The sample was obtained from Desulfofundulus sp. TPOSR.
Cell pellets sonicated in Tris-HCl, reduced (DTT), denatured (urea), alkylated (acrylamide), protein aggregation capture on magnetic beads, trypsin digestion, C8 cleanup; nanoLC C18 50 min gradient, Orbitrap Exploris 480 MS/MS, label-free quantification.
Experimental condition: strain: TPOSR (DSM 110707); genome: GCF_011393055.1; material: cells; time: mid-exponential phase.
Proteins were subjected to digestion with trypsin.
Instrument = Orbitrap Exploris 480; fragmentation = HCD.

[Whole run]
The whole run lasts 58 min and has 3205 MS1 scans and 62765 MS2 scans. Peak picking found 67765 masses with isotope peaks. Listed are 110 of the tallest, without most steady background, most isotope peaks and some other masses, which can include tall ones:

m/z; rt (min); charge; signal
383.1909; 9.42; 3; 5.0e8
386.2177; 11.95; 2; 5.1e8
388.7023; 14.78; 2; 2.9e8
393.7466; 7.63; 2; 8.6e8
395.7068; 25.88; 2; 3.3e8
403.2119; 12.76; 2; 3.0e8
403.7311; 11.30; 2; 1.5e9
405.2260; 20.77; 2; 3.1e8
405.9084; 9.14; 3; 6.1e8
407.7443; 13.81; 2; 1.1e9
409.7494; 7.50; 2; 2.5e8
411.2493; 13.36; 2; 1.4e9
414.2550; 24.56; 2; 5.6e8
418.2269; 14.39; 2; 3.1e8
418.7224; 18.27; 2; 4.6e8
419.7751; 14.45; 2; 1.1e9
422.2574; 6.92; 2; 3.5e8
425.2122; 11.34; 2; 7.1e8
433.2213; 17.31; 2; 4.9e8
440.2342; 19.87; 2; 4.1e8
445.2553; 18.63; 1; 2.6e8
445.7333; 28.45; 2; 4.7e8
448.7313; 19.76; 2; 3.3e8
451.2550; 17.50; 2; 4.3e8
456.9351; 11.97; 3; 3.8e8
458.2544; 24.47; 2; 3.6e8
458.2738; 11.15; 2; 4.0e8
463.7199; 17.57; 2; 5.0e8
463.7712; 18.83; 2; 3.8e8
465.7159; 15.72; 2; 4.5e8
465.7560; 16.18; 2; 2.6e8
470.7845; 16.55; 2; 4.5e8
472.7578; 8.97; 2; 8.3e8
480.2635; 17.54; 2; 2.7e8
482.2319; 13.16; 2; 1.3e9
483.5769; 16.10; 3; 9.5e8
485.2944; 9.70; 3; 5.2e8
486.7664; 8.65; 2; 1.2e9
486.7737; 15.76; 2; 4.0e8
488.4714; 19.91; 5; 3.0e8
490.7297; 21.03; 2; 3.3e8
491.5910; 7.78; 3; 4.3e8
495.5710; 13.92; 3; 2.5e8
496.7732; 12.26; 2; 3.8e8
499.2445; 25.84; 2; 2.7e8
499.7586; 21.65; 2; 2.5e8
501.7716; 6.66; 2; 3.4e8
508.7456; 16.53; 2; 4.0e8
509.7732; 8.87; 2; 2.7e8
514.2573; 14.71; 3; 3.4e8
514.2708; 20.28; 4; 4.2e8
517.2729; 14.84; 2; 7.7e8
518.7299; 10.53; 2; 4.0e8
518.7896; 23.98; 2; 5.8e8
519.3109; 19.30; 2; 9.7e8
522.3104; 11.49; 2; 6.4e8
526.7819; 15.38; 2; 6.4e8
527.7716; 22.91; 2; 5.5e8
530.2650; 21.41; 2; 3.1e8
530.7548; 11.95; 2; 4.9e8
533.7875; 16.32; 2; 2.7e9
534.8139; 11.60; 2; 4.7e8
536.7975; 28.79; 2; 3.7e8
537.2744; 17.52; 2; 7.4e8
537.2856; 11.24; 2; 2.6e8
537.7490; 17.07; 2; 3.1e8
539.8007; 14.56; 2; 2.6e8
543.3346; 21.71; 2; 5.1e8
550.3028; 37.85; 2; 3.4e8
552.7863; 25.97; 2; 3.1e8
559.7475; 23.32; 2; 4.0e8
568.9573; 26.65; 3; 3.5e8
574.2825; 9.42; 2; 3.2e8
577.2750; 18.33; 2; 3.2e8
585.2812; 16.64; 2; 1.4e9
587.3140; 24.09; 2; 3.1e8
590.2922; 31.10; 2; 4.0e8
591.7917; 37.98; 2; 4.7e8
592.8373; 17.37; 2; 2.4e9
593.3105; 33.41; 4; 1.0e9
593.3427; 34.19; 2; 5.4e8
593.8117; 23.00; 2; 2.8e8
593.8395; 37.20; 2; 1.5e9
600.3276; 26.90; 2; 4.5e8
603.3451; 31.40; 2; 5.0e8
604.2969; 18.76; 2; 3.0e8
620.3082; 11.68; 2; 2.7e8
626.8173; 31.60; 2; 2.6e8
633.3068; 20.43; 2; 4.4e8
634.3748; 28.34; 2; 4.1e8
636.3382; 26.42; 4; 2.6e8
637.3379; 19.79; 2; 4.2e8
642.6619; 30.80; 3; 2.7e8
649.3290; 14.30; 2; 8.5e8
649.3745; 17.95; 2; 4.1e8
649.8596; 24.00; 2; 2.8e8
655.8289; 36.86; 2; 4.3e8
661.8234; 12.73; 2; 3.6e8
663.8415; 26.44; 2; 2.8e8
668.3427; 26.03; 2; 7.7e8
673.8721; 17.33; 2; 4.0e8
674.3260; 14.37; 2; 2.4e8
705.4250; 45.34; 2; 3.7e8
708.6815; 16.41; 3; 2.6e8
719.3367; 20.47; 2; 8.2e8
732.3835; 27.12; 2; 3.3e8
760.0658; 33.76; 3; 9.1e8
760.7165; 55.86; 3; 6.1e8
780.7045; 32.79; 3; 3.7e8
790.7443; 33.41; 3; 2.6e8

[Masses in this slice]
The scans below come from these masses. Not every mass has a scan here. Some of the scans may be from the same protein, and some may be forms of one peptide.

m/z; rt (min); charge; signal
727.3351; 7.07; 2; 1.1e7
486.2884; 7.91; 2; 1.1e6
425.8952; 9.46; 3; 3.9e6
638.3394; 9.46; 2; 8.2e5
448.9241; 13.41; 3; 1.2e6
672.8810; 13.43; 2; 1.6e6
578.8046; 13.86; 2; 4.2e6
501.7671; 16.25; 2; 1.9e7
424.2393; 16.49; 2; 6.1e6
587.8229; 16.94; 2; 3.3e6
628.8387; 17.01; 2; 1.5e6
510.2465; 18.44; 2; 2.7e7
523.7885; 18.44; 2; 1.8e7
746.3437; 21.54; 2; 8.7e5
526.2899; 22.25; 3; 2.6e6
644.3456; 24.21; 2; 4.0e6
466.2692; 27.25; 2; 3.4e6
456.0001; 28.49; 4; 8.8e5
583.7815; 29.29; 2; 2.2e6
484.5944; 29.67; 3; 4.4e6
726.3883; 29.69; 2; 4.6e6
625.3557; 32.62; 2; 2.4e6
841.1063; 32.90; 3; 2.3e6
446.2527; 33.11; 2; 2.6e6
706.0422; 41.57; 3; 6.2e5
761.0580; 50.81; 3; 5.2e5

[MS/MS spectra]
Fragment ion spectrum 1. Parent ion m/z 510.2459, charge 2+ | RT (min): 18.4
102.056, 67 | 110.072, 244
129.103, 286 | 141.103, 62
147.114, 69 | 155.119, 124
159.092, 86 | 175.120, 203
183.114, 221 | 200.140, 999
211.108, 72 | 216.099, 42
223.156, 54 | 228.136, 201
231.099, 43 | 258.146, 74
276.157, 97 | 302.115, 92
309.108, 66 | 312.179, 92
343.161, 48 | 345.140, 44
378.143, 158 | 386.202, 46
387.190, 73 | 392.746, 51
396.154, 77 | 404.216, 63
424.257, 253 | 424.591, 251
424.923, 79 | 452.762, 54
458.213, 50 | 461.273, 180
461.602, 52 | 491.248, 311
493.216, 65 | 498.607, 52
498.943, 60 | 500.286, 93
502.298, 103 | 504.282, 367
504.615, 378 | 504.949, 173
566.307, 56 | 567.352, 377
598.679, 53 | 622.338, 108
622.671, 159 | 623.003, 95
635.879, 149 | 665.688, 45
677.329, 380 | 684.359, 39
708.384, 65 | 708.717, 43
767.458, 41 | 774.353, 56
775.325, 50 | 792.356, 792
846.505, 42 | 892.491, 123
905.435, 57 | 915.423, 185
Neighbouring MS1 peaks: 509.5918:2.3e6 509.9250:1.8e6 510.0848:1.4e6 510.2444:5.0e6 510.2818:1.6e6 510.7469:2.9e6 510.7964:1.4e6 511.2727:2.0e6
Peak identities: y1 +K at 147.114 | y2 +E at 276.157 | y3 +Q at 404.216 | y4 +S at 491.248 | y5 +W at 677.329 | y6 +D at 792.356 | y7 +L at 905.435 | b2 +NL at 228.136 | b3 +D at 343.161 | y1-H2O at 129.103 | y2-H2O at 258.146 | y3-H2O at 386.202 | y3-NH3 at 387.190 | y6-H2O at 774.353 | y6-NH3 at 775.325 | b2-NH3 at 211.108 | a2 at 200.140 | int(SQE) at 345.140 | immonium E at 102.056 | immonium W at 159.092
Call: NLDWSQEK
Assignment confidence: 0.99
From: Heterodisulfide reductase subunit B (SAMN02745219_03087, A0A1M6L8S5, Desulfofundulus thermosubterraneus)

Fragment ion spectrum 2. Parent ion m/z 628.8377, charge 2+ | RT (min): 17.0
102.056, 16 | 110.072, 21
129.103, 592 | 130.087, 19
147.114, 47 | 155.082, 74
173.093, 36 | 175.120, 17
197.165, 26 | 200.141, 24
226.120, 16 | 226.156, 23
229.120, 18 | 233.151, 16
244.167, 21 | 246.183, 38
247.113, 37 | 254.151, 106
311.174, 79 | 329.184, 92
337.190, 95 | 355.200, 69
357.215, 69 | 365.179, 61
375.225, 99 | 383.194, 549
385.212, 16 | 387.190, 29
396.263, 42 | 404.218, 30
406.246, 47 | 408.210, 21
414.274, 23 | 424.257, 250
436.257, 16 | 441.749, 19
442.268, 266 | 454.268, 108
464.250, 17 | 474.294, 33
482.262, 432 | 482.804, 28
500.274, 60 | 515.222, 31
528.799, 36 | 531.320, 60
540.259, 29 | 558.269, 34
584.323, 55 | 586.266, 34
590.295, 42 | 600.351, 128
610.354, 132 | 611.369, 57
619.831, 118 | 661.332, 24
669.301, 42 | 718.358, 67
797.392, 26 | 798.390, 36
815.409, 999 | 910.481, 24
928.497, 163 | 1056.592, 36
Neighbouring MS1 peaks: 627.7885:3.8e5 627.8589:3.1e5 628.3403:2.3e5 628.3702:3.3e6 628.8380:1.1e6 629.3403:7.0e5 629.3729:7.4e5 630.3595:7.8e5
Peak identities: y1 +K at 147.114 | y3 +QE at 404.218 | y4 +W at 590.295 | y5 +A at 661.332 | y6 +G at 718.358 | y7 +P at 815.409 | y7^2 at 408.210 | y8 +L at 928.497 | y9 +K at 1056.592 | y9^2 at 528.799 | b3 +EAK at 329.184 | b4 +L at 442.268 | y1-H2O at 129.103 | y1-NH3 at 130.087 | y3-NH3 at 387.190 | y7-H2O at 797.392 | y7-NH3 at 798.390 | y8-H2O at 910.481 | b3-H2O at 311.174 | b4-H2O at 424.257 | b9-H2O^2 at 482.262 | a1 at 102.056 | a2 at 173.093 | a4 at 414.274 | p-H2O^2 at 619.831 | int(PG) at 155.082 | int(AK) at 200.141 | int(PGA) at 226.120 | int(KLPG) at 396.263 | int(PGAWQ) at 540.259 | int(PGAWQE) at 669.301
Call: EAKLPGAWQEK
Assignment confidence: 0.99
From: Acetolactate synthase (SAMN02745219_01104, A0A1M6E5E3, Desulfofundulus thermosubterraneus)

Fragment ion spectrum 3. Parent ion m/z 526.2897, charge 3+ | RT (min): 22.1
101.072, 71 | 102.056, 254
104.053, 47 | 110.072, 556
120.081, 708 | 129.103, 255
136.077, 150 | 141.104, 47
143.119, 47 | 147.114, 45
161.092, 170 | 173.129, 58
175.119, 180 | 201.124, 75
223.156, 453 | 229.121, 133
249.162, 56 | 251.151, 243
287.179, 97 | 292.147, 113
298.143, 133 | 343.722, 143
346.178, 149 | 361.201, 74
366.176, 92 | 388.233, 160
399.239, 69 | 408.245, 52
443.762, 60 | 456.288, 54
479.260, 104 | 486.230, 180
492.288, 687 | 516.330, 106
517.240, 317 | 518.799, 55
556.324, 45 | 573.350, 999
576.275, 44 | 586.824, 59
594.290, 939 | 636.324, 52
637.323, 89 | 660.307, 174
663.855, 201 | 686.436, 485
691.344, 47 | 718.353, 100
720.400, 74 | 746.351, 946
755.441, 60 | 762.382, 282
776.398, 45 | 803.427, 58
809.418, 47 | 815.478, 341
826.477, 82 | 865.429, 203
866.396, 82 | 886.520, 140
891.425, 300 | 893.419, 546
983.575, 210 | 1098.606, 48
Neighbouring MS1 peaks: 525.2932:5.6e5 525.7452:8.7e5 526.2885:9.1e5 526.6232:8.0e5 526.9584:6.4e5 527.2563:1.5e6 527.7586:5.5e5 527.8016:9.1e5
Peak identities: y1 +R at 175.119 | y3 +NV at 388.233 | y4 +K at 516.330 | y5 +G at 573.350 | y5^2 at 287.179 | y6 +I at 686.436 | y6^2 at 343.722 | y7 +E at 815.478 | y7^2 at 408.245 | y8 +A at 886.520 | y8^2 at 443.762 | y9 +P at 983.575 | y9^2 at 492.288 | y10 +D at 1098.606 | y12^2 +DI at 663.855 | y13^2 +I at 720.400 | b2 +HI at 251.151 | b3 +D at 366.176 | b4 +I at 479.260 | b5 +D at 594.290 | b6 +P at 691.344 | b6^2 at 346.178 | b7 +A at 762.382 | b8 +E at 891.425 | y5-NH3 at 556.324 | y7-H2O^2 at 399.239 | b5-H2O at 576.275 | a2 at 223.156 | int(ID-CO) at 201.124 | int(ID) at 229.121 | int(PAE) at 298.143 | immonium E at 102.056 | immonium H at 110.072
Call: HIDIDPAEIGKNVR
Assignment confidence: 0.99
From: Acetolactate synthase (SAMN02745219_01104, A0A1M6E5E3, Desulfofundulus thermosubterraneus)

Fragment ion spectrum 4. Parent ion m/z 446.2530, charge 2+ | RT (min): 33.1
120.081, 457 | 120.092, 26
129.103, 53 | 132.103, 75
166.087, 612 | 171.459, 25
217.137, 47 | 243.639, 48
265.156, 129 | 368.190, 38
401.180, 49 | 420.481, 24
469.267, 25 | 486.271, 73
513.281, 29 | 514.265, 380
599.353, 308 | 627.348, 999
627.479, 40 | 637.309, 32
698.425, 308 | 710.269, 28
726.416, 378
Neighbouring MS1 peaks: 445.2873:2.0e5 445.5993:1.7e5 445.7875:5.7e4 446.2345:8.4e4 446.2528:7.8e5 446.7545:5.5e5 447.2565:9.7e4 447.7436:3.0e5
Peak identities: y1 +F at 166.087 | y2 +V at 265.156 | b3 +DRE at 401.180 | b4 +I at 514.265 | b5 +I at 627.348 | b6 +V at 726.416 | a4 at 486.271 | a5 at 599.353 | a6 at 698.425 | immonium F at 120.081
Call: DREIIVF
Assignment confidence: 0.95
From: NADPH-dependent 2,4-dienoyl-CoA reductase, sulfur reductase (SAMN02745219_03268, A0A1M6LXL7, Desulfofundulus thermosubterraneus)

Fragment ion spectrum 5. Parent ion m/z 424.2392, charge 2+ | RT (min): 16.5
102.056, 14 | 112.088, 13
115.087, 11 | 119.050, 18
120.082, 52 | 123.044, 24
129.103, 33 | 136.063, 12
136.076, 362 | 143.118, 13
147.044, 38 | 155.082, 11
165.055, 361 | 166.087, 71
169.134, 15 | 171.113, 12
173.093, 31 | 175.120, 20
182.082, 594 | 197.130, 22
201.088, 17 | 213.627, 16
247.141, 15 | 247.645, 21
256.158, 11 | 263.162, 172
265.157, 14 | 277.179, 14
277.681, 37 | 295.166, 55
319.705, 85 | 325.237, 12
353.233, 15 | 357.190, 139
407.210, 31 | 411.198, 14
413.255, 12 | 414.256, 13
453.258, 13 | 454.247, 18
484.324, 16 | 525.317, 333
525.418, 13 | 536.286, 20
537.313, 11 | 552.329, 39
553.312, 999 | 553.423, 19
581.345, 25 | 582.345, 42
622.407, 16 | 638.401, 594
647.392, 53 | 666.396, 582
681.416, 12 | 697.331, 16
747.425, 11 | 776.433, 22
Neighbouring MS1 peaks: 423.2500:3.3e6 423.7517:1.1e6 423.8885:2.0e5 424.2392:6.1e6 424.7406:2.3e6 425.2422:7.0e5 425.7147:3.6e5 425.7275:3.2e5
Peak identities: y1 +Y at 182.082 | y2 +I at 295.166 | y5 +RPV at 647.392 | y6 +E at 776.433 | b2 +AE at 201.088 | b3 +R at 357.190 | b4 +P at 454.247 | b5 +V at 553.312 | b6 +I at 666.396 | b5-NH3 at 536.286 | a2 at 173.093 | a5 at 525.317 | a6 at 638.401 | int(PV-CO) at 169.134 | int(PV) at 197.130 | int(RPV) at 353.233 | immonium E at 102.056 | immonium R-NH3 at 112.088 | immonium Y at 136.076
Call: AERPVIY
Assignment confidence: 0.99
From: Acetolactate synthase (SAMN02745219_01104, A0A1M6E5E3, Desulfofundulus thermosubterraneus)

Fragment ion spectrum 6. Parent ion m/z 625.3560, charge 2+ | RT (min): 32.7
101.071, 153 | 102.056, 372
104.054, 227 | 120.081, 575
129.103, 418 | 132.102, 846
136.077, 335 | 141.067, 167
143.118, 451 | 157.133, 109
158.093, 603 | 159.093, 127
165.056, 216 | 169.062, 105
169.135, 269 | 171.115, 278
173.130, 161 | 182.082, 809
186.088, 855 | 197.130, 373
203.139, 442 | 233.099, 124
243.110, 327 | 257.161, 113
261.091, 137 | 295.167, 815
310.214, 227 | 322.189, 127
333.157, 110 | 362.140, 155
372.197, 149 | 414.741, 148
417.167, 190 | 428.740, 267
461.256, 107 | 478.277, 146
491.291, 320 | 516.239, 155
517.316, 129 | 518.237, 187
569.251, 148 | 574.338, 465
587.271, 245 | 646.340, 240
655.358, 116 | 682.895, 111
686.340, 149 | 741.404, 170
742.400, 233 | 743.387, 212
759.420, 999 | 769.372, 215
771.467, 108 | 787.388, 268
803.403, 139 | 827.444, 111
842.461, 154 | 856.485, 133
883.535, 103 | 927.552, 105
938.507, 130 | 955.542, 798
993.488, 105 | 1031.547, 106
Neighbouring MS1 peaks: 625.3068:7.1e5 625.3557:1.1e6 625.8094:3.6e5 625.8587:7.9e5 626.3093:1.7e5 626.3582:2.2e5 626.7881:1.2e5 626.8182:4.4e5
Peak identities: y1 +Y at 182.082 | y2 +L at 295.167 | y4 +PV at 491.291 | b2 +NA at 186.088 | b3 +G at 243.110 | b5 +FQ at 518.237 | b6 +K at 646.340 | b7 +I at 759.420 | b8^2 +P at 428.740 | b9 +V at 955.542 | b9^2 at 478.277 | b2-NH3 at 169.062 | b7-H2O at 741.404 | b7-NH3 at 742.400 | b9-NH3 at 938.507 | a2 at 158.093 | a9 at 927.552 | int(PV-CO) at 169.135 | int(PV) at 197.130 | int(QK) at 257.161 | int(IPV) at 310.214 | int(GFQ) at 333.157 | int(GFQK) at 461.256 | int(FQKI) at 517.316 | immonium Q at 101.071 | immonium F at 120.081 | immonium Y at 136.077
Call: NAGFQKIPVLY
Assignment confidence: 0.99
From: Heterodisulfide reductase subunit B (SAMN02745219_03087, A0A1M6L8S5, Desulfofundulus thermosubterraneus)

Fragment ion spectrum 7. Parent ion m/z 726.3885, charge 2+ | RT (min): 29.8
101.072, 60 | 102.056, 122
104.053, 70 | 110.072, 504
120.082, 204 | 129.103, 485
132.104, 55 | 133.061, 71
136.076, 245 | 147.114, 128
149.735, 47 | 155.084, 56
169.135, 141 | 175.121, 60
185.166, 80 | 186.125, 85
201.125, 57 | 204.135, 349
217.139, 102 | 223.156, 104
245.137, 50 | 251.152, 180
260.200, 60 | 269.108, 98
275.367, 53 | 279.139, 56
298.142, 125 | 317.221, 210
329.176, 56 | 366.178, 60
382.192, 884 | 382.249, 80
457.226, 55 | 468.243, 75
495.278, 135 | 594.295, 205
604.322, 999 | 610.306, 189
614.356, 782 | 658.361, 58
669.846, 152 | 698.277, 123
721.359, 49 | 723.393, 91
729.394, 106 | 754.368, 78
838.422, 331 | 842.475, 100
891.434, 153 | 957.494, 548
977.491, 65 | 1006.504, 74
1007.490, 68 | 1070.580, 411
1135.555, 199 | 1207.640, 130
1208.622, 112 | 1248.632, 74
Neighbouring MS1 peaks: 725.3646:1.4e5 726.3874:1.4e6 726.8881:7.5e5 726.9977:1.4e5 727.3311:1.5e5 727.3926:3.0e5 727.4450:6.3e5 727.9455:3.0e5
Peak identities: y1 +K at 147.114 | y2 +G at 204.135 | y3 +I at 317.221 | y6 +PAE at 614.356 | y7 +D at 729.394 | y8 +I at 842.475 | y9 +D at 957.494 | y10 +I at 1070.580 | y11 +H at 1207.640 | y11^2 at 604.322 | y12^2 +M at 669.846 | b2 +IM at 245.137 | b3 +H at 382.192 | b4 +I at 495.278 | b5 +D at 610.306 | b6 +I at 723.393 | b7 +D at 838.422 | b8^2 +P at 468.243 | b9 +A at 1006.504 | b10 +E at 1135.555 | b11 +I at 1248.632 | y1-H2O at 129.103 | y2-H2O at 186.125 | a2 at 217.139 | int(HI-CO) at 223.156 | int(HI) at 251.152 | int(MH) at 269.108 | int(PAE) at 298.142 | int(HID) at 366.178 | immonium E at 102.056 | immonium M at 104.053 | immonium H at 110.072
Call: IMHIDIDPAEIGK
Assignment confidence: 0.99
From: Acetolactate synthase (SAMN02745219_01104, A0A1M6E5E3, Desulfofundulus thermosubterraneus)

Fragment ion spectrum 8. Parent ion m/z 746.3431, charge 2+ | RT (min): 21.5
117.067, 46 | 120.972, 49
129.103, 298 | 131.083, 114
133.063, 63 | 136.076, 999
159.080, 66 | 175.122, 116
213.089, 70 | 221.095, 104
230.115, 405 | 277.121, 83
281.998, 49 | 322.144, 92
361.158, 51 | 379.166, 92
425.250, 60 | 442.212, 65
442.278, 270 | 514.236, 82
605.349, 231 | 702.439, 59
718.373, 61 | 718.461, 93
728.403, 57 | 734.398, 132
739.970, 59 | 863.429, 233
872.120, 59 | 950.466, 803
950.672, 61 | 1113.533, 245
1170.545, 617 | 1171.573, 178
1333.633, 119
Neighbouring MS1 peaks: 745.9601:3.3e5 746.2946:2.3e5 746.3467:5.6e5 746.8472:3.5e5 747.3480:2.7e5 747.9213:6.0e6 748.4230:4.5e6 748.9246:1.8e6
Peak identities: y1 +R at 175.122 | y4 +PVA at 442.278 | y5 +Y at 605.349 | y6 +E at 734.398 | y7 +E at 863.429 | y8 +S at 950.466 | y9 +Y at 1113.533 | y10 +G at 1170.545 | y11 +Y at 1333.633 | b2 +SA at 159.080 | b3 +Y at 322.144 | b4 +G at 379.166 | y4-NH3 at 425.250 | b4-H2O at 361.158 | a2 at 131.083 | int(YG) at 221.095 | immonium Y at 136.076
Call: SAYGYSEEYPVAR
Assignment confidence: 0.99
From: Glutaryl-CoA dehydrogenase (Non-decarboxylating) (SAMN02745219_00003, A0A1M6A4N6, Desulfofundulus thermosubterraneus)

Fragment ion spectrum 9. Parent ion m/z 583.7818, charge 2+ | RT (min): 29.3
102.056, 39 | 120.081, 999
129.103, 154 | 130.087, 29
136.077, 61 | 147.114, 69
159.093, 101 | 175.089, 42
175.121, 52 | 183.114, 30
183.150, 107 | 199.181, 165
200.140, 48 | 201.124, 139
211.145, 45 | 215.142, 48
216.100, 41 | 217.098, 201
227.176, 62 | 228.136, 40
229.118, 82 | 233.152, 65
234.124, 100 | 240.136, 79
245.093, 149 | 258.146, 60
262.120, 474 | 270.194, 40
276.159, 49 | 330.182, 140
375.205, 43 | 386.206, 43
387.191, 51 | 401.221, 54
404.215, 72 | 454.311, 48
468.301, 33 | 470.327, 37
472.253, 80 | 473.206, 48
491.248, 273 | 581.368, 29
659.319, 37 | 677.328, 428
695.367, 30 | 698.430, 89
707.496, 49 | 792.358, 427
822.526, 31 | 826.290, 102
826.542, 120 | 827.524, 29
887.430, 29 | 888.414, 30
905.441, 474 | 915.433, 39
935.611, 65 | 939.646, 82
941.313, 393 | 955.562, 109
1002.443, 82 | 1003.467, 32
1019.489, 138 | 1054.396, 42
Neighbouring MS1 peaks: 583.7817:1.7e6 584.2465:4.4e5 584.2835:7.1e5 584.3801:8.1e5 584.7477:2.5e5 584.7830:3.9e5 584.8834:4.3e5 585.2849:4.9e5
Relative to scan 1, this peptide measures about 147.07 Da heavier. Recurring here: scan 1's y1, y2, y3, y4, y5, y6 and y7. Moved by the same mass: scan 1's b2 to 375.205 (b3 here).
Peak identities: y1 +K at 147.114 | y2 +E at 276.159 | y3 +Q at 404.215 | y4 +S at 491.248 | y5 +W at 677.328 | y6 +D at 792.358 | y7 +L at 905.441 | y8 +N at 1019.489 | b2 +FN at 262.120 | b3 +L at 375.205 | y1-H2O at 129.103 | y1-NH3 at 130.087 | y2-H2O at 258.146 | y3-H2O at 386.206 | y3-NH3 at 387.191 | y5-H2O at 659.319 | y7-H2O at 887.430 | y7-NH3 at 888.414 | b2-NH3 at 245.093 | b4-NH3 at 473.206 | b8-H2O at 1002.443 | a2 at 234.124 | int(NL-CO) at 200.140 | int(LD-CO) at 201.124 | int(SQ) at 216.100 | int(NL) at 228.136 | int(LD) at 229.118 | immonium E at 102.056 | immonium F at 120.081 | immonium W at 159.093
Call: FNLDWSQEK
Assignment confidence: 0.99
From: Heterodisulfide reductase subunit B (SAMN02745219_03087, A0A1M6L8S5, Desulfofundulus thermosubterraneus)

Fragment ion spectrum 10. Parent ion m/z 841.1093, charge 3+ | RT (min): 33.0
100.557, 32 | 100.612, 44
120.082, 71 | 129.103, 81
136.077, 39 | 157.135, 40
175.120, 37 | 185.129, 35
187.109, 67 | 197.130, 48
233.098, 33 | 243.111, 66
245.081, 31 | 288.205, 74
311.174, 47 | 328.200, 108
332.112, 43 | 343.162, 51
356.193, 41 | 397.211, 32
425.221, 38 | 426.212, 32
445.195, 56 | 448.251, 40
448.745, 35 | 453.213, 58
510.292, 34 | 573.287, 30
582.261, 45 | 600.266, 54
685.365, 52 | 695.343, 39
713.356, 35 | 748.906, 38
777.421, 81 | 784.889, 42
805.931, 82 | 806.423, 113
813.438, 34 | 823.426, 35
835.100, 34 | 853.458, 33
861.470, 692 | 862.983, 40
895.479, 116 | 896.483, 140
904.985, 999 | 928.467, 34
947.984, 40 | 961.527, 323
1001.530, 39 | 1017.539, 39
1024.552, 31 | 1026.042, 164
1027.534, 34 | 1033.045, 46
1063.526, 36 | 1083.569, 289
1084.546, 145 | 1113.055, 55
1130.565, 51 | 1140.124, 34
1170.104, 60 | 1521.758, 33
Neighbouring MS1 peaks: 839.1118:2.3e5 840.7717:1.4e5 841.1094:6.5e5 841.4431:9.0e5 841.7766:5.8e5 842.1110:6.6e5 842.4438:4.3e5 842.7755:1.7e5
Peak identities: y1 +R at 175.120 | y2 +I at 288.205 | y13^2 at 748.906 | y14^2 +G at 777.421 | y16^2 +PA at 861.470 | y17^2 +S at 904.985 | y18^2 +I at 961.527 | y19^2 +E at 1026.042 | y20^2 +D at 1083.569 | b4 at 243.111 | b5 +L at 356.193 | b7 +DE at 600.266 | b8 +I at 713.356 | y6-H2O at 813.438 | y17-NH3^2 at 896.483 | y19-NH3^2 at 1017.539 | b6-H2O at 453.213 | b7-H2O at 582.261 | b8-H2O at 695.343 | a5 at 328.200 | p-H2O^3 at 835.100 | int(DE) at 245.081 | int(GGLD) at 343.162 | int(DEIS) at 445.195
Call: GAGGLDEISPAGPAVVAEVREEEIR
Assignment confidence: 0.90
From: Anthranilate phosphoribosyltransferase (trpD, A0A1M6HGI6, Desulfofundulus thermosubterraneus)

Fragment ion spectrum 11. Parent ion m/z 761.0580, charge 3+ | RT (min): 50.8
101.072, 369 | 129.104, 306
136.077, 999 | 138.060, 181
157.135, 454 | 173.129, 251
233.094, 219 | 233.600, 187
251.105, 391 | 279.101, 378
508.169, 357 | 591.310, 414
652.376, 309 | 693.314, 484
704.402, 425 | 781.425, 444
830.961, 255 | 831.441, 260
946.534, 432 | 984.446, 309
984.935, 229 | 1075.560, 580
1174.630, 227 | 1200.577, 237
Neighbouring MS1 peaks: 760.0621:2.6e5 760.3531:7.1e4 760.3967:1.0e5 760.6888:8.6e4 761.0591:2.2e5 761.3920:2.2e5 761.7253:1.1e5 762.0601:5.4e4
Peak identities: y6 at 591.310 | y7 +L at 704.402 | y9 +EI at 946.534 | y10 +E at 1075.560 | y11 +V at 1174.630 | y14^2 +MQK at 781.425 | y15^2 +V at 830.961 | b2 +YD at 279.101 | b4 +ND at 508.169 | y1-H2O at 129.104 | a2 at 251.105 | immonium Q at 101.072 | immonium Y at 136.077
Call: YDNDLVMQKVEEILNSATAK
Assignment confidence: 0.90
From: Heterodisulfide reductase subunit B (SAMN02745219_03087, A0A1M6L8S5, Desulfofundulus thermosubterraneus)

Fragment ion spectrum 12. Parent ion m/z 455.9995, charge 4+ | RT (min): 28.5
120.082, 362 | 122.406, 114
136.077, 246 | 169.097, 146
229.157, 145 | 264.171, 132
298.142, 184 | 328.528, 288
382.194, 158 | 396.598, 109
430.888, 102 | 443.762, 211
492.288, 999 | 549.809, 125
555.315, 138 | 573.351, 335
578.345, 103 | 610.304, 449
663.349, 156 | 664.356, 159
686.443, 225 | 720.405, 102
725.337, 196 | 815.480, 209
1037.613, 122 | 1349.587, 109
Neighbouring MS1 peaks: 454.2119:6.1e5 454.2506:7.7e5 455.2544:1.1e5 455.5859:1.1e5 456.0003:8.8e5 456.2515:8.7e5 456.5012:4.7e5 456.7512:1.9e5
Relative to scan 3, this peptide measures about 244.12 Da heavier. The peaks in common include that scan's y5, y6, y7, y8^2, y9^2 and y13^2. Moved by the same mass: scan 3's b3 to 610.304 (b5 here).
Peak identities: y5 at 573.351 | y6 +I at 686.443 | y7 +E at 815.480 | y8^2 +A at 443.762 | y9^2 +P at 492.288 | y9^3 at 328.528 | y10^2 +D at 549.809 | y13^2 +IDI at 720.405 | b3 +IMH at 382.194 | b5 +ID at 610.304 | int(PA) at 169.097 | int(PAE) at 298.142
Call: IMHIDIDPAEIGKNVR
Assignment confidence: 0.99
From: Acetolactate synthase (SAMN02745219_01104, A0A1M6E5E3, Desulfofundulus thermosubterraneus)

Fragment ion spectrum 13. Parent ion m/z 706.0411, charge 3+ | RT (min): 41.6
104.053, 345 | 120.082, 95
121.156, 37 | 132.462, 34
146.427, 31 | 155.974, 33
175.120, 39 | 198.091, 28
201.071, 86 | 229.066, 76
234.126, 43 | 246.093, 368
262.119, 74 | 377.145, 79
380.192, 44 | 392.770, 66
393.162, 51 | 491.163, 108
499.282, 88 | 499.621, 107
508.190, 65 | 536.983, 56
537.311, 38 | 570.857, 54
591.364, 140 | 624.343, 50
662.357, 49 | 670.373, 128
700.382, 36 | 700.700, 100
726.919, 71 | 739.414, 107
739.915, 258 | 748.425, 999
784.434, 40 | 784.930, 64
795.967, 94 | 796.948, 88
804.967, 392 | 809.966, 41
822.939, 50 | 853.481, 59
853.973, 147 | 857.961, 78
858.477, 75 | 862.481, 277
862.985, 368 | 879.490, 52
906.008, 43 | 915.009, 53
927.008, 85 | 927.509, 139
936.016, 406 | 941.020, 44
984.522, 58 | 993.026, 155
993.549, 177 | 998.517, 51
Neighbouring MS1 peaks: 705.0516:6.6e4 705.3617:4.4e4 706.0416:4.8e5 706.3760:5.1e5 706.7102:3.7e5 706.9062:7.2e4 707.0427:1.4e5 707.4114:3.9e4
Peak identities: y1 +R at 175.120 | y6^2 at 392.770 | y9^2 +LQD at 570.857 | y12^2 +PEE at 748.425 | y13^2 +L at 804.967 | y14^2 +D at 862.481 | y15^2 +F at 936.016 | y15^3 at 624.343 | y16^3 +N at 662.357 | b2 +MN at 246.093 | b3 +F at 393.162 | b4 +D at 508.190 | y12-H2O^2 at 739.414 | y12-NH3^2 at 739.915 | y13-H2O^2 at 795.967 | y14-H2O^2 at 853.481 | y14-NH3^2 at 853.973 | y15-H2O^2 at 927.008 | y15-NH3^2 at 927.509 | y16-NH3^2 at 984.522 | b2-NH3 at 229.066 | b4-NH3 at 491.163 | int(NF-CO) at 234.126 | int(NF) at 262.119 | int(NFD) at 377.145 | immonium M at 104.053 | immonium F at 120.082 | y14^2 isotope at 862.985
Call: MNFDLPEELQDIRRLAR
Assignment confidence: 0.99
From: Glutaryl-CoA dehydrogenase (Non-decarboxylating) (SAMN02745219_00003, A0A1M6A4N6, Desulfofundulus thermosubterraneus)

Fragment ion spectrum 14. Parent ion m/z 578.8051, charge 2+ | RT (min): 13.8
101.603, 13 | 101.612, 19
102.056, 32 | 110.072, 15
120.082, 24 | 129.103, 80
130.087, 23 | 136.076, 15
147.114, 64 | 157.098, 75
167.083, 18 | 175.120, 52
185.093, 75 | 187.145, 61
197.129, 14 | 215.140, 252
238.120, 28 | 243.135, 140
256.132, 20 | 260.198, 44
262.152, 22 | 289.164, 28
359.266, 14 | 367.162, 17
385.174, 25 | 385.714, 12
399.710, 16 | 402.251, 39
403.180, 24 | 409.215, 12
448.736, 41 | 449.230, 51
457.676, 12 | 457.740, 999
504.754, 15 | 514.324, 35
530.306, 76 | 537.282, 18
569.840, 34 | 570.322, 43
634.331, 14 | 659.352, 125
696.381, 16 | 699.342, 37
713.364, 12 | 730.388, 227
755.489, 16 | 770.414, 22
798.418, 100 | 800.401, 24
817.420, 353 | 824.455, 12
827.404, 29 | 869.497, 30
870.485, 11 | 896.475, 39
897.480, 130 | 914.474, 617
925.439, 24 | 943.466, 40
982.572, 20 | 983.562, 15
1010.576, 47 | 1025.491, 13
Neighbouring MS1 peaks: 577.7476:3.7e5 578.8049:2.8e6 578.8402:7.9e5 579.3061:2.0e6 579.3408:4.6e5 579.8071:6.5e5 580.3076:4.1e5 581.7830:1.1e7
Peak identities: y1 +R at 175.120 | y2 +N at 289.164 | y3 +L at 402.251 | y4 +Q at 530.306 | y5 +E at 659.352 | y6 +A at 730.388 | y7 +S at 817.420 | y7^2 at 409.215 | y8 +P at 914.474 | y8^2 at 457.740 | b2 +LE at 243.135 | y6-NH3 at 713.364 | y7-NH3 at 800.401 | y8-H2O^2 at 448.736 | y8-NH3^2 at 449.230 | a2 at 215.140 | int(PS-CO) at 157.098 | int(PS-H2O) at 167.083 | int(PS) at 185.093 | int(PSA-H2O) at 238.120 | int(PSA) at 256.132 | int(EPSA) at 385.174 | immonium E at 102.056
Call: LEPSAEQLNR
Assignment confidence: 0.99
From: Acetolactate synthase (SAMN02745219_01104, A0A1M6E5E3, Desulfofundulus thermosubterraneus)

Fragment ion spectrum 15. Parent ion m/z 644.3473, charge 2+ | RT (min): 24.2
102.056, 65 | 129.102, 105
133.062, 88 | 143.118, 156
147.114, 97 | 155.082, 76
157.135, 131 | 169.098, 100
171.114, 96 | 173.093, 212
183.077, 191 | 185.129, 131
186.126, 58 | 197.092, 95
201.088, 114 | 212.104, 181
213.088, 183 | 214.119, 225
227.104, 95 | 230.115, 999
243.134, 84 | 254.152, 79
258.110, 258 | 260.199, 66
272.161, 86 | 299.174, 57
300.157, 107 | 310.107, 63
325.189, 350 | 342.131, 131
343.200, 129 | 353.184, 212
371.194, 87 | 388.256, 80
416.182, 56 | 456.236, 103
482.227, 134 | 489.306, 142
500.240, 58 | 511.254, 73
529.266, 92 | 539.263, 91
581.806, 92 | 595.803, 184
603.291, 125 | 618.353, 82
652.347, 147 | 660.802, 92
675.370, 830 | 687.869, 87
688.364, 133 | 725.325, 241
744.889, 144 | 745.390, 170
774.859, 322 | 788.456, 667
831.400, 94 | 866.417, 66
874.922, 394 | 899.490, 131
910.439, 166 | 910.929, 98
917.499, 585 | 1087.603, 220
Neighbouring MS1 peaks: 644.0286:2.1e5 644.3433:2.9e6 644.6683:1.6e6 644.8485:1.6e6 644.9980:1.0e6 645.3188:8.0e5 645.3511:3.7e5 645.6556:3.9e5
Peak identities: y1 +K at 147.114 | y2 +I at 260.199 | y4 +GA at 388.256 | y5 +T at 489.306 | y6 +E at 618.353 | y7 +G at 675.370 | y8 +L at 788.456 | y9 +E at 917.499 | y11 +GL at 1087.603 | b2 +EA at 201.088 | b3 +G at 258.110 | b4 +L at 371.194 | b5 +E at 500.240 | y1-H2O at 129.102 | y9-H2O at 899.490 | b2-H2O at 183.077 | b4-H2O at 353.184 | b5-H2O at 482.227 | a1 at 102.056 | a2 at 173.093 | a3 at 230.115 | a4 at 343.200 | int(GL-CO) at 143.118 | int(AI-CO) at 157.135 | int(GL) at 171.114 | int(AI) at 185.129 | int(LE) at 243.134 | int(GLE) at 300.157
Call: EAGLELGETGAIK
Assignment confidence: 0.99
From: NADPH-dependent 2,4-dienoyl-CoA reductase, sulfur reductase (SAMN02745219_03268, A0A1M6LXL7, Desulfofundulus thermosubterraneus)

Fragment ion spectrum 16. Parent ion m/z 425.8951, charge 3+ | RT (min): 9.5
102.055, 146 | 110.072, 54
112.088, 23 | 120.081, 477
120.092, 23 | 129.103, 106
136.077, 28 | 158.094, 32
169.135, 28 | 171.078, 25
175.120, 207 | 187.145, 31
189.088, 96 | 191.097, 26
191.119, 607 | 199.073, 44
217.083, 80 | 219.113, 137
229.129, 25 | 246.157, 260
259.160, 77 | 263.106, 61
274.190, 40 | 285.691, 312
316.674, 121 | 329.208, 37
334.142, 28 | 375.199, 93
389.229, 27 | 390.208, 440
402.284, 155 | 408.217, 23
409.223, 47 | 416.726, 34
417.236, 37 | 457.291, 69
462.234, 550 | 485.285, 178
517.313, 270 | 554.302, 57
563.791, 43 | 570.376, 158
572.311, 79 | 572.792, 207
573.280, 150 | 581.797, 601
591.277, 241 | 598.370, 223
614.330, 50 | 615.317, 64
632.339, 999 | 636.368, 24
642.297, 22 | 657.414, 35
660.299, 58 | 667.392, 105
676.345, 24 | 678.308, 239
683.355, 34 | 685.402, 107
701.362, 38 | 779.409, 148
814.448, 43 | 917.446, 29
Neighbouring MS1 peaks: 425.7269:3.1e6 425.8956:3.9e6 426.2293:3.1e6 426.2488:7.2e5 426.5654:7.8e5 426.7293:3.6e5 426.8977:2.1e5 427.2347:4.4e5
Peak identities: y1 +R at 175.120 | y2 +A at 246.157 | y3 +E at 375.199 | y4 +S at 462.234 | y5 +E at 591.277 | y6 +S at 678.308 | y11^2 at 581.797 | b5 at 485.285 | b6 +L at 598.370 | b7 +S at 685.402 | b8 +E at 814.448 | y1-NH3 at 158.094 | y2-NH3 at 229.129 | y6-H2O at 660.299 | y11-H2O^2 at 572.792 | y11-NH3^2 at 573.280 | b7-H2O at 667.392 | a5 at 457.291 | a6 at 570.376 | immonium E at 102.055 | immonium R-NH3 at 112.088
Call: IGRTGLSESEAR
Assignment confidence: 0.99
From: NADPH-dependent 2,4-dienoyl-CoA reductase, sulfur reductase (SAMN02745219_03268, A0A1M6LXL7, Desulfofundulus thermosubterraneus)

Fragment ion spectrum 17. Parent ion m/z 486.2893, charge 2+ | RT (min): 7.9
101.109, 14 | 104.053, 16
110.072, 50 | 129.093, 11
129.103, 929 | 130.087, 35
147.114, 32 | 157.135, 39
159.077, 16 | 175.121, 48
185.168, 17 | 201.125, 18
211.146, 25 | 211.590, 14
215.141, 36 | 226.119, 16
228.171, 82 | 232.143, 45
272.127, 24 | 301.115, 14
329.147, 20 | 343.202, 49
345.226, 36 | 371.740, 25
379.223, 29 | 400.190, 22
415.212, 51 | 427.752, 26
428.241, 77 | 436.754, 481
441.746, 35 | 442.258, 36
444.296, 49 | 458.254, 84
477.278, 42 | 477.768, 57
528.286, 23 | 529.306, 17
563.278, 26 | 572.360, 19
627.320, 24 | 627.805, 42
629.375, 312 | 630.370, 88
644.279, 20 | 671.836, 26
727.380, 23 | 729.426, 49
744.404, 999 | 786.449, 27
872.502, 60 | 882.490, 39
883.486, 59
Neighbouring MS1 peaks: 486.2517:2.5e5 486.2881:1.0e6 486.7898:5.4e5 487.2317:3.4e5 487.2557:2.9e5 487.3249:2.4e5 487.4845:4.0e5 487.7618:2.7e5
Peak identities: y1 +R at 175.121 | y2 +G at 232.143 | y3 +I at 345.226 | y4 +V at 444.296 | y5 +Q at 572.360 | y6 +G at 629.375 | y7 +D at 744.404 | y8 +K at 872.502 | y8^2 at 436.754 | b2 +VK at 228.171 | b3 +D at 343.202 | b5 +GQ at 528.286 | y7-NH3 at 727.380 | y8-H2O^2 at 427.752 | y8-NH3^2 at 428.241 | b2-NH3 at 211.146 | p-H2O^2 at 477.278 | p-NH3^2 at 477.768 | int(DGQ) at 301.115 | immonium K at 101.109
Call: VKDGQVIGR
Assignment confidence: 0.99
From: Riboflavin biosynthesis protein RibD (SAMN02745219_02869, A0A1M6KFI5, Desulfofundulus thermosubterraneus)

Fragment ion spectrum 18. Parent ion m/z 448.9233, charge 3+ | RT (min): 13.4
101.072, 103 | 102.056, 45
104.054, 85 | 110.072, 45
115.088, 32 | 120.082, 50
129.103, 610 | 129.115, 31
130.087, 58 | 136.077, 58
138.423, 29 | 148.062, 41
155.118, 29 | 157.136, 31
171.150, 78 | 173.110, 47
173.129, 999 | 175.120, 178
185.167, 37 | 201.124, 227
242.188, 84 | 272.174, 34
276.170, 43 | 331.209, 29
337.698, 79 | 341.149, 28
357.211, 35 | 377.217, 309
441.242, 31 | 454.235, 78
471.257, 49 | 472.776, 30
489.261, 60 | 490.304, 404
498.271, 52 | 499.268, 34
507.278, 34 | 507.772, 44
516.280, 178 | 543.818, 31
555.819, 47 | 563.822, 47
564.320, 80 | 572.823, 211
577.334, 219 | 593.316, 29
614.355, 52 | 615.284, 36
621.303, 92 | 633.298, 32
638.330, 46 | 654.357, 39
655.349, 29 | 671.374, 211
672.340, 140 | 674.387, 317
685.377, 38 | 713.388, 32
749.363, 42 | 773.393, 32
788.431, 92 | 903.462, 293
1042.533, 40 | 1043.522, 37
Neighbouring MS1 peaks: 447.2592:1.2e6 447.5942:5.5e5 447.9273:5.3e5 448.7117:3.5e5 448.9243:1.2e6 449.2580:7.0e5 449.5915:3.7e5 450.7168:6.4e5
Peak identities: y1 +R at 175.120 | y2 +T at 276.170 | y3 +T at 377.217 | y4 +L at 490.304 | y5 +S at 577.334 | y6 +P at 674.387 | y6^2 at 337.698 | y7 +N at 788.431 | y8 +D at 903.462 | y9^2 +K at 516.280 | y10^2 +L at 572.823 | b2 +TV at 201.124 | b6 at 671.374 | y9-H2O^2 at 507.278 | y9-NH3^2 at 507.772 | y10-H2O^2 at 563.822 | a2 at 173.129 | int(LK) at 242.188 | int(LKDN) at 471.257 | immonium R at 129.115
Call: TVLKDNPSLTTR
Assignment confidence: 0.99
From: Riboflavin biosynthesis protein RibD (SAMN02745219_02869, A0A1M6KFI5, Desulfofundulus thermosubterraneus)

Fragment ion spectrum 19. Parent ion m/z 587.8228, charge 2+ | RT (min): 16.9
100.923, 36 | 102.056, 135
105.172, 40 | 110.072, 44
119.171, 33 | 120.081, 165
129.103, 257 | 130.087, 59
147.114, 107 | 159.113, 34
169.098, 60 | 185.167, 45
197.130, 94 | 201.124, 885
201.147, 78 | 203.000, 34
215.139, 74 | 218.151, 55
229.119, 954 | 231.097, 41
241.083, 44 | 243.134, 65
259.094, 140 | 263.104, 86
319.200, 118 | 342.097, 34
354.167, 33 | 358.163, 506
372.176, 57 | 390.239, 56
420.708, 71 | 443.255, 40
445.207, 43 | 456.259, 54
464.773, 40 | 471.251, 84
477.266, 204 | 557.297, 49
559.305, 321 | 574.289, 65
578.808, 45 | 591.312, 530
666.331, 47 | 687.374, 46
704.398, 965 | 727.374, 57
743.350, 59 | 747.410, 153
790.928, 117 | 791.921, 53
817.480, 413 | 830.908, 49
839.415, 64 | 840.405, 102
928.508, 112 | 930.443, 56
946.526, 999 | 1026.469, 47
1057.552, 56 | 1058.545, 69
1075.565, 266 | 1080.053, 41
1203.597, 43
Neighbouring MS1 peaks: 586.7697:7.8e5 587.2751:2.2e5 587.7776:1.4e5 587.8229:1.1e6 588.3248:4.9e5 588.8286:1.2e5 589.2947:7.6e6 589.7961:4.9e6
Relative to scan 11, the neutral mass is about 1106.52 Da lighter. The peaks in common include that scan's y6, y7, y9 and y10.
Peak identities: y1 +K at 147.114 | y2 +A at 218.151 | y3 +T at 319.200 | y4 +A at 390.239 | y5 +S at 477.266 | y6 +N at 591.312 | y7 +L at 704.398 | y8 +I at 817.480 | y9 +E at 946.526 | y10 +E at 1075.565 | b2 +VE at 229.119 | b3 +E at 358.163 | b4 +I at 471.251 | y1-H2O at 129.103 | y1-NH3 at 130.087 | y6-NH3 at 574.289 | y7-NH3 at 687.374 | y9-H2O at 928.508 | y10-H2O at 1057.552 | y10-NH3 at 1058.545 | b8-NH3 at 839.415 | a2 at 201.124 | a4 at 443.255 | int(EI-CO) at 215.139 | int(EE-CO) at 231.097 | int(EE-H2O) at 241.083 | int(EI) at 243.134 | int(EE) at 259.094 | int(EEI-H2O) at 354.167 | int(EEI) at 372.176 | immonium E at 102.056
Call: VEEILNSATAK
Assignment confidence: 0.99
From: Heterodisulfide reductase subunit B (SAMN02745219_03087, A0A1M6L8S5, Desulfofundulus thermosubterraneus)

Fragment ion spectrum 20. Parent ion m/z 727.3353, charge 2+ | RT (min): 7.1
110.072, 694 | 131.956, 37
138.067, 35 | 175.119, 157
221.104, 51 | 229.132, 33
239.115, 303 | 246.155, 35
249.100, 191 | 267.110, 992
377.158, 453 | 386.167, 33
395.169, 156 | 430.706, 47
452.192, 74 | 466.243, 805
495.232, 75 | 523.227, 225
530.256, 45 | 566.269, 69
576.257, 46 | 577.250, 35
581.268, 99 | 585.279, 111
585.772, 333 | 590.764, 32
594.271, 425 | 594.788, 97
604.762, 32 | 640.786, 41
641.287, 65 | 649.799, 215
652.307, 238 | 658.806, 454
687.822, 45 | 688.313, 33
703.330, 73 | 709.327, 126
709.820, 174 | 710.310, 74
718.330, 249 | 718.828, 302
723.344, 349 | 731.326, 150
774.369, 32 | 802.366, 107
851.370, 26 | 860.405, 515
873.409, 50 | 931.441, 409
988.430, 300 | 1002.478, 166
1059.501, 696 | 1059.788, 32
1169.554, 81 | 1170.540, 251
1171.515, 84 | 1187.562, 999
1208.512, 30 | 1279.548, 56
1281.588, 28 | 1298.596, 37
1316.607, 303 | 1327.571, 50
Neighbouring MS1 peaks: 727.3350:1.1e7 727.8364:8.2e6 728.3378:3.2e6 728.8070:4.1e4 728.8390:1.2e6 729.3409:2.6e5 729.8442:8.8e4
Peak identities: y1 +R at 175.119 | y2 +A at 246.155 | y4 +GY at 466.243 | y5 +D at 581.268 | y6 +A at 652.307 | y7 +A at 723.344 | y8 +H at 860.405 | y8^2 at 430.706 | y9 +A at 931.441 | y10 +A at 1002.478 | y11 +G at 1059.501 | y11^2 at 530.256 | y12 +Q at 1187.562 | y13 +E at 1316.607 | y13^2 at 658.806 | b2 +HE at 267.110 | b3 +Q at 395.169 | b4 +G at 452.192 | b5 +A at 523.227 | b6 +A at 594.271 | b7 +H at 731.326 | b8 +A at 802.366 | b9 +A at 873.409 | b10 +D at 988.430 | b12 +GY at 1208.512 | b12^2 at 604.762 | b13 +A at 1279.548 | y2-NH3 at 229.132 | y12-H2O at 1169.554 | y12-NH3 at 1170.540 | y12-H2O^2 at 585.279 | y12-NH3^2 at 585.772 | y13-H2O at 1298.596 | y13-H2O^2 at 649.799 | b2-H2O at 249.100 | b3-H2O at 377.158 | b6-H2O at 576.257 | a2 at 239.115 | a5 at 495.232 | a6 at 566.269 | a7 at 703.330 | a8 at 774.369 | p-H2O^2 at 718.330 | p-NH3^2 at 718.828 | int(EQGA) at 386.167 | immonium H at 110.072
Call: HEQGAAHAADGYAR
Assignment confidence: 0.99
From: Acetolactate synthase (SAMN02745219_01104, A0A1M6E5E3, Desulfofundulus thermosubterraneus)

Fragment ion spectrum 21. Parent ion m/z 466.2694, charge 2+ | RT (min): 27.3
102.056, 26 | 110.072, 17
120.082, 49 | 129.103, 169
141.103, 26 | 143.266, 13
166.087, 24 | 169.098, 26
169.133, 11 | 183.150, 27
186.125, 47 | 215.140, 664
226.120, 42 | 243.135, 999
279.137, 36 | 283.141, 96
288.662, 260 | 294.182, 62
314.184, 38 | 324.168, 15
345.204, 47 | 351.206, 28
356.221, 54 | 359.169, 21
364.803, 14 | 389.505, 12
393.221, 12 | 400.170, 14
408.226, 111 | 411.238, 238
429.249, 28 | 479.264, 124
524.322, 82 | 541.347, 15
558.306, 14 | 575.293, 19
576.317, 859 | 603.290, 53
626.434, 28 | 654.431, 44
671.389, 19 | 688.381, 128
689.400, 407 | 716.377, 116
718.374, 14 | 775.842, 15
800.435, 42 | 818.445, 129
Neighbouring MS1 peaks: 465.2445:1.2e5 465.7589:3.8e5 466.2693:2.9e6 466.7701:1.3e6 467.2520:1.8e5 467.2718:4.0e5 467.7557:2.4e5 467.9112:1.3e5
Peak identities: y1 +F at 166.087 | y2 +K at 294.182 | y3 +G at 351.206 | y4 +G at 408.226 | y5 +A at 479.264 | y6 +P at 576.317 | y6^2 at 288.662 | y7 +L at 689.400 | y7^2 at 345.204 | y8 +E at 818.445 | b2 +IE at 243.135 | b3 +L at 356.221 | y8-H2O at 800.435 | a2 at 215.140 | int(PA-CO) at 141.103 | int(PA) at 169.098 | int(GK) at 186.125 | int(PAG) at 226.120 | int(PAGG) at 283.141 | int(AGGK) at 314.184 | int(PAGGK) at 411.238 | immonium E at 102.056 | immonium F at 120.082
Call: IELPAGGKF
Assignment confidence: 0.99
From: Zinc-ribbon domain-containing protein (SAMN02745219_02949, A0A1M6KQS1, Desulfofundulus thermosubterraneus)

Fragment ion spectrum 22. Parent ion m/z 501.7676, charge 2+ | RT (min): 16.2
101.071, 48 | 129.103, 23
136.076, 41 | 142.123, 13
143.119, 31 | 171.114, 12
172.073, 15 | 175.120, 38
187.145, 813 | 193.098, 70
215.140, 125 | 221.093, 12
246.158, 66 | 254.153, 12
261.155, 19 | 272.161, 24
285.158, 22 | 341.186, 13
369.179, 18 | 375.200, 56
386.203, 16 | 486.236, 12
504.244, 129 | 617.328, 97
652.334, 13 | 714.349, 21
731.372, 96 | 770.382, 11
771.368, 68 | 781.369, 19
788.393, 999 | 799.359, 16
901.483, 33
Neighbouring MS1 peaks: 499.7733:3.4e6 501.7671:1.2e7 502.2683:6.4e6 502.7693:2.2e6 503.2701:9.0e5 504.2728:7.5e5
Peak identities: y1 +R at 175.120 | y2 +A at 246.158 | y3 +E at 375.200 | y4 +E at 504.244 | y5 +L at 617.328 | y6 +N at 731.372 | y7 +G at 788.393 | y8 +L at 901.483 | b2 +TL at 215.140 | b3 +G at 272.161 | b4 +N at 386.203 | y4-H2O at 486.236 | y6-NH3 at 714.349 | y7-H2O at 770.382 | y7-NH3 at 771.368 | b3-H2O at 254.153 | b4-NH3 at 369.179 | a2 at 187.145 | int(LG-CO) at 143.119 | int(LG) at 171.114 | int(GN) at 172.073 | int(LGN) at 285.158
Call: TLGNLEEAR
Assignment confidence: 0.99
From: NADPH-dependent 2,4-dienoyl-CoA reductase, sulfur reductase (SAMN02745219_03268, A0A1M6LXL7, Desulfofundulus thermosubterraneus)

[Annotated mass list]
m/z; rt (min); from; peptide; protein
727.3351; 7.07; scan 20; HEQGAAHAADGYAR; Acetolactate synthase (A0A1M6E5E3)
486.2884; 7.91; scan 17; VKDGQVIGR; Riboflavin biosynthesis protein RibD (A0A1M6KFI5)
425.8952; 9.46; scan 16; IGRTGLSESEAR; NADPH-dependent 2,4-dienoyl-CoA reductase, sulfur reductase (A0A1M6LXL7)
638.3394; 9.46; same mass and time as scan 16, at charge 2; IGRTGLSESEAR; NADPH-dependent 2,4-dienoyl-CoA reductase, sulfur reductase (A0A1M6LXL7)
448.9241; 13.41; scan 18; TVLKDNPSLTTR; Riboflavin biosynthesis protein RibD (A0A1M6KFI5)
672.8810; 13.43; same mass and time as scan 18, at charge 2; TVLKDNPSLTTR; Riboflavin biosynthesis protein RibD (A0A1M6KFI5)
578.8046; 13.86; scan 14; LEPSAEQLNR; Acetolactate synthase (A0A1M6E5E3)
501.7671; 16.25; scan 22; TLGNLEEAR; NADPH-dependent 2,4-dienoyl-CoA reductase, sulfur reductase (A0A1M6LXL7)
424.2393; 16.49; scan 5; AERPVIY; Acetolactate synthase (A0A1M6E5E3)
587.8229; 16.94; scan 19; VEEILNSATAK; Heterodisulfide reductase subunit B (A0A1M6L8S5)
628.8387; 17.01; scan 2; EAKLPGAWQEK; Acetolactate synthase (A0A1M6E5E3)
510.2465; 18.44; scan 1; NLDWSQEK; Heterodisulfide reductase subunit B (A0A1M6L8S5)
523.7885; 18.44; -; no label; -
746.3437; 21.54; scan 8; SAYGYSEEYPVAR; Glutaryl-CoA dehydrogenase (Non-decarboxylating) (A0A1M6A4N6)
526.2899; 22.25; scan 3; HIDIDPAEIGKNVR; Acetolactate synthase (A0A1M6E5E3)
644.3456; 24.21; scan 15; EAGLELGETGAIK; NADPH-dependent 2,4-dienoyl-CoA reductase, sulfur reductase (A0A1M6LXL7)
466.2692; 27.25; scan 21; IELPAGGKF; Zinc-ribbon domain-containing protein (A0A1M6KQS1)
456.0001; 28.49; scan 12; IMHIDIDPAEIGKNVR; Acetolactate synthase (A0A1M6E5E3)
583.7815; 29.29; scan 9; FNLDWSQEK; Heterodisulfide reductase subunit B (A0A1M6L8S5)
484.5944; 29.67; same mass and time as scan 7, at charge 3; IMHIDIDPAEIGK; Acetolactate synthase (A0A1M6E5E3)
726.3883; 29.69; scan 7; IMHIDIDPAEIGK; Acetolactate synthase (A0A1M6E5E3)
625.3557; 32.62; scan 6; NAGFQKIPVLY; Heterodisulfide reductase subunit B (A0A1M6L8S5)
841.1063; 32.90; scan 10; GAGGLDEISPAGPAVVAEVREEEIR; trpD
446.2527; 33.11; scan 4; DREIIVF; NADPH-dependent 2,4-dienoyl-CoA reductase, sulfur reductase (A0A1M6LXL7)
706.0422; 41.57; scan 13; MNFDLPEELQDIRRLAR; Glutaryl-CoA dehydrogenase (Non-decarboxylating) (A0A1M6A4N6)
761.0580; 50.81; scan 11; YDNDLVMQKVEEILNSATAK; Heterodisulfide reductase subunit B (A0A1M6L8S5)

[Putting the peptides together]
- Scans 1, 6, 9, 11 and 19: 5 peptides of Heterodisulfide reductase subunit B (SAMN02745219_03087, A0A1M6L8S5, Desulfofundulus thermosubterraneus). These scans cover residues 199-218, 232-240 and 245-255 of its 287 residues.
- Scans 2, 3, 5, 7, 12, 14 and 20: 7 peptides of Acetolactate synthase (SAMN02745219_01104, A0A1M6E5E3, Desulfofundulus thermosubterraneus). These scans cover residues 48-61, 185-194, 202-208, 296-311 and 332-342 of its 552 residues.
- Scans 4, 15, 16 and 22: 4 peptides of NADPH-dependent 2,4-dienoyl-CoA reductase, sulfur reductase (SAMN02745219_03268, A0A1M6LXL7, Desulfofundulus thermosubterraneus). These scans cover residues 142-150, 265-277, 349-360 and 520-526 of its 569 residues.
- Scans 8 and 13: 2 peptides of Glutaryl-CoA dehydrogenase (Non-decarboxylating) (SAMN02745219_00003, A0A1M6A4N6, Desulfofundulus thermosubterraneus). These scans cover residues 1-17 and 339-351 of its 387 residues.
- Scans 17 and 18: 2 peptides of Riboflavin biosynthesis protein RibD (SAMN02745219_02869, A0A1M6KFI5, Desulfofundulus thermosubterraneus). These scans cover residues 54-62 and 218-229 of its 396 residues.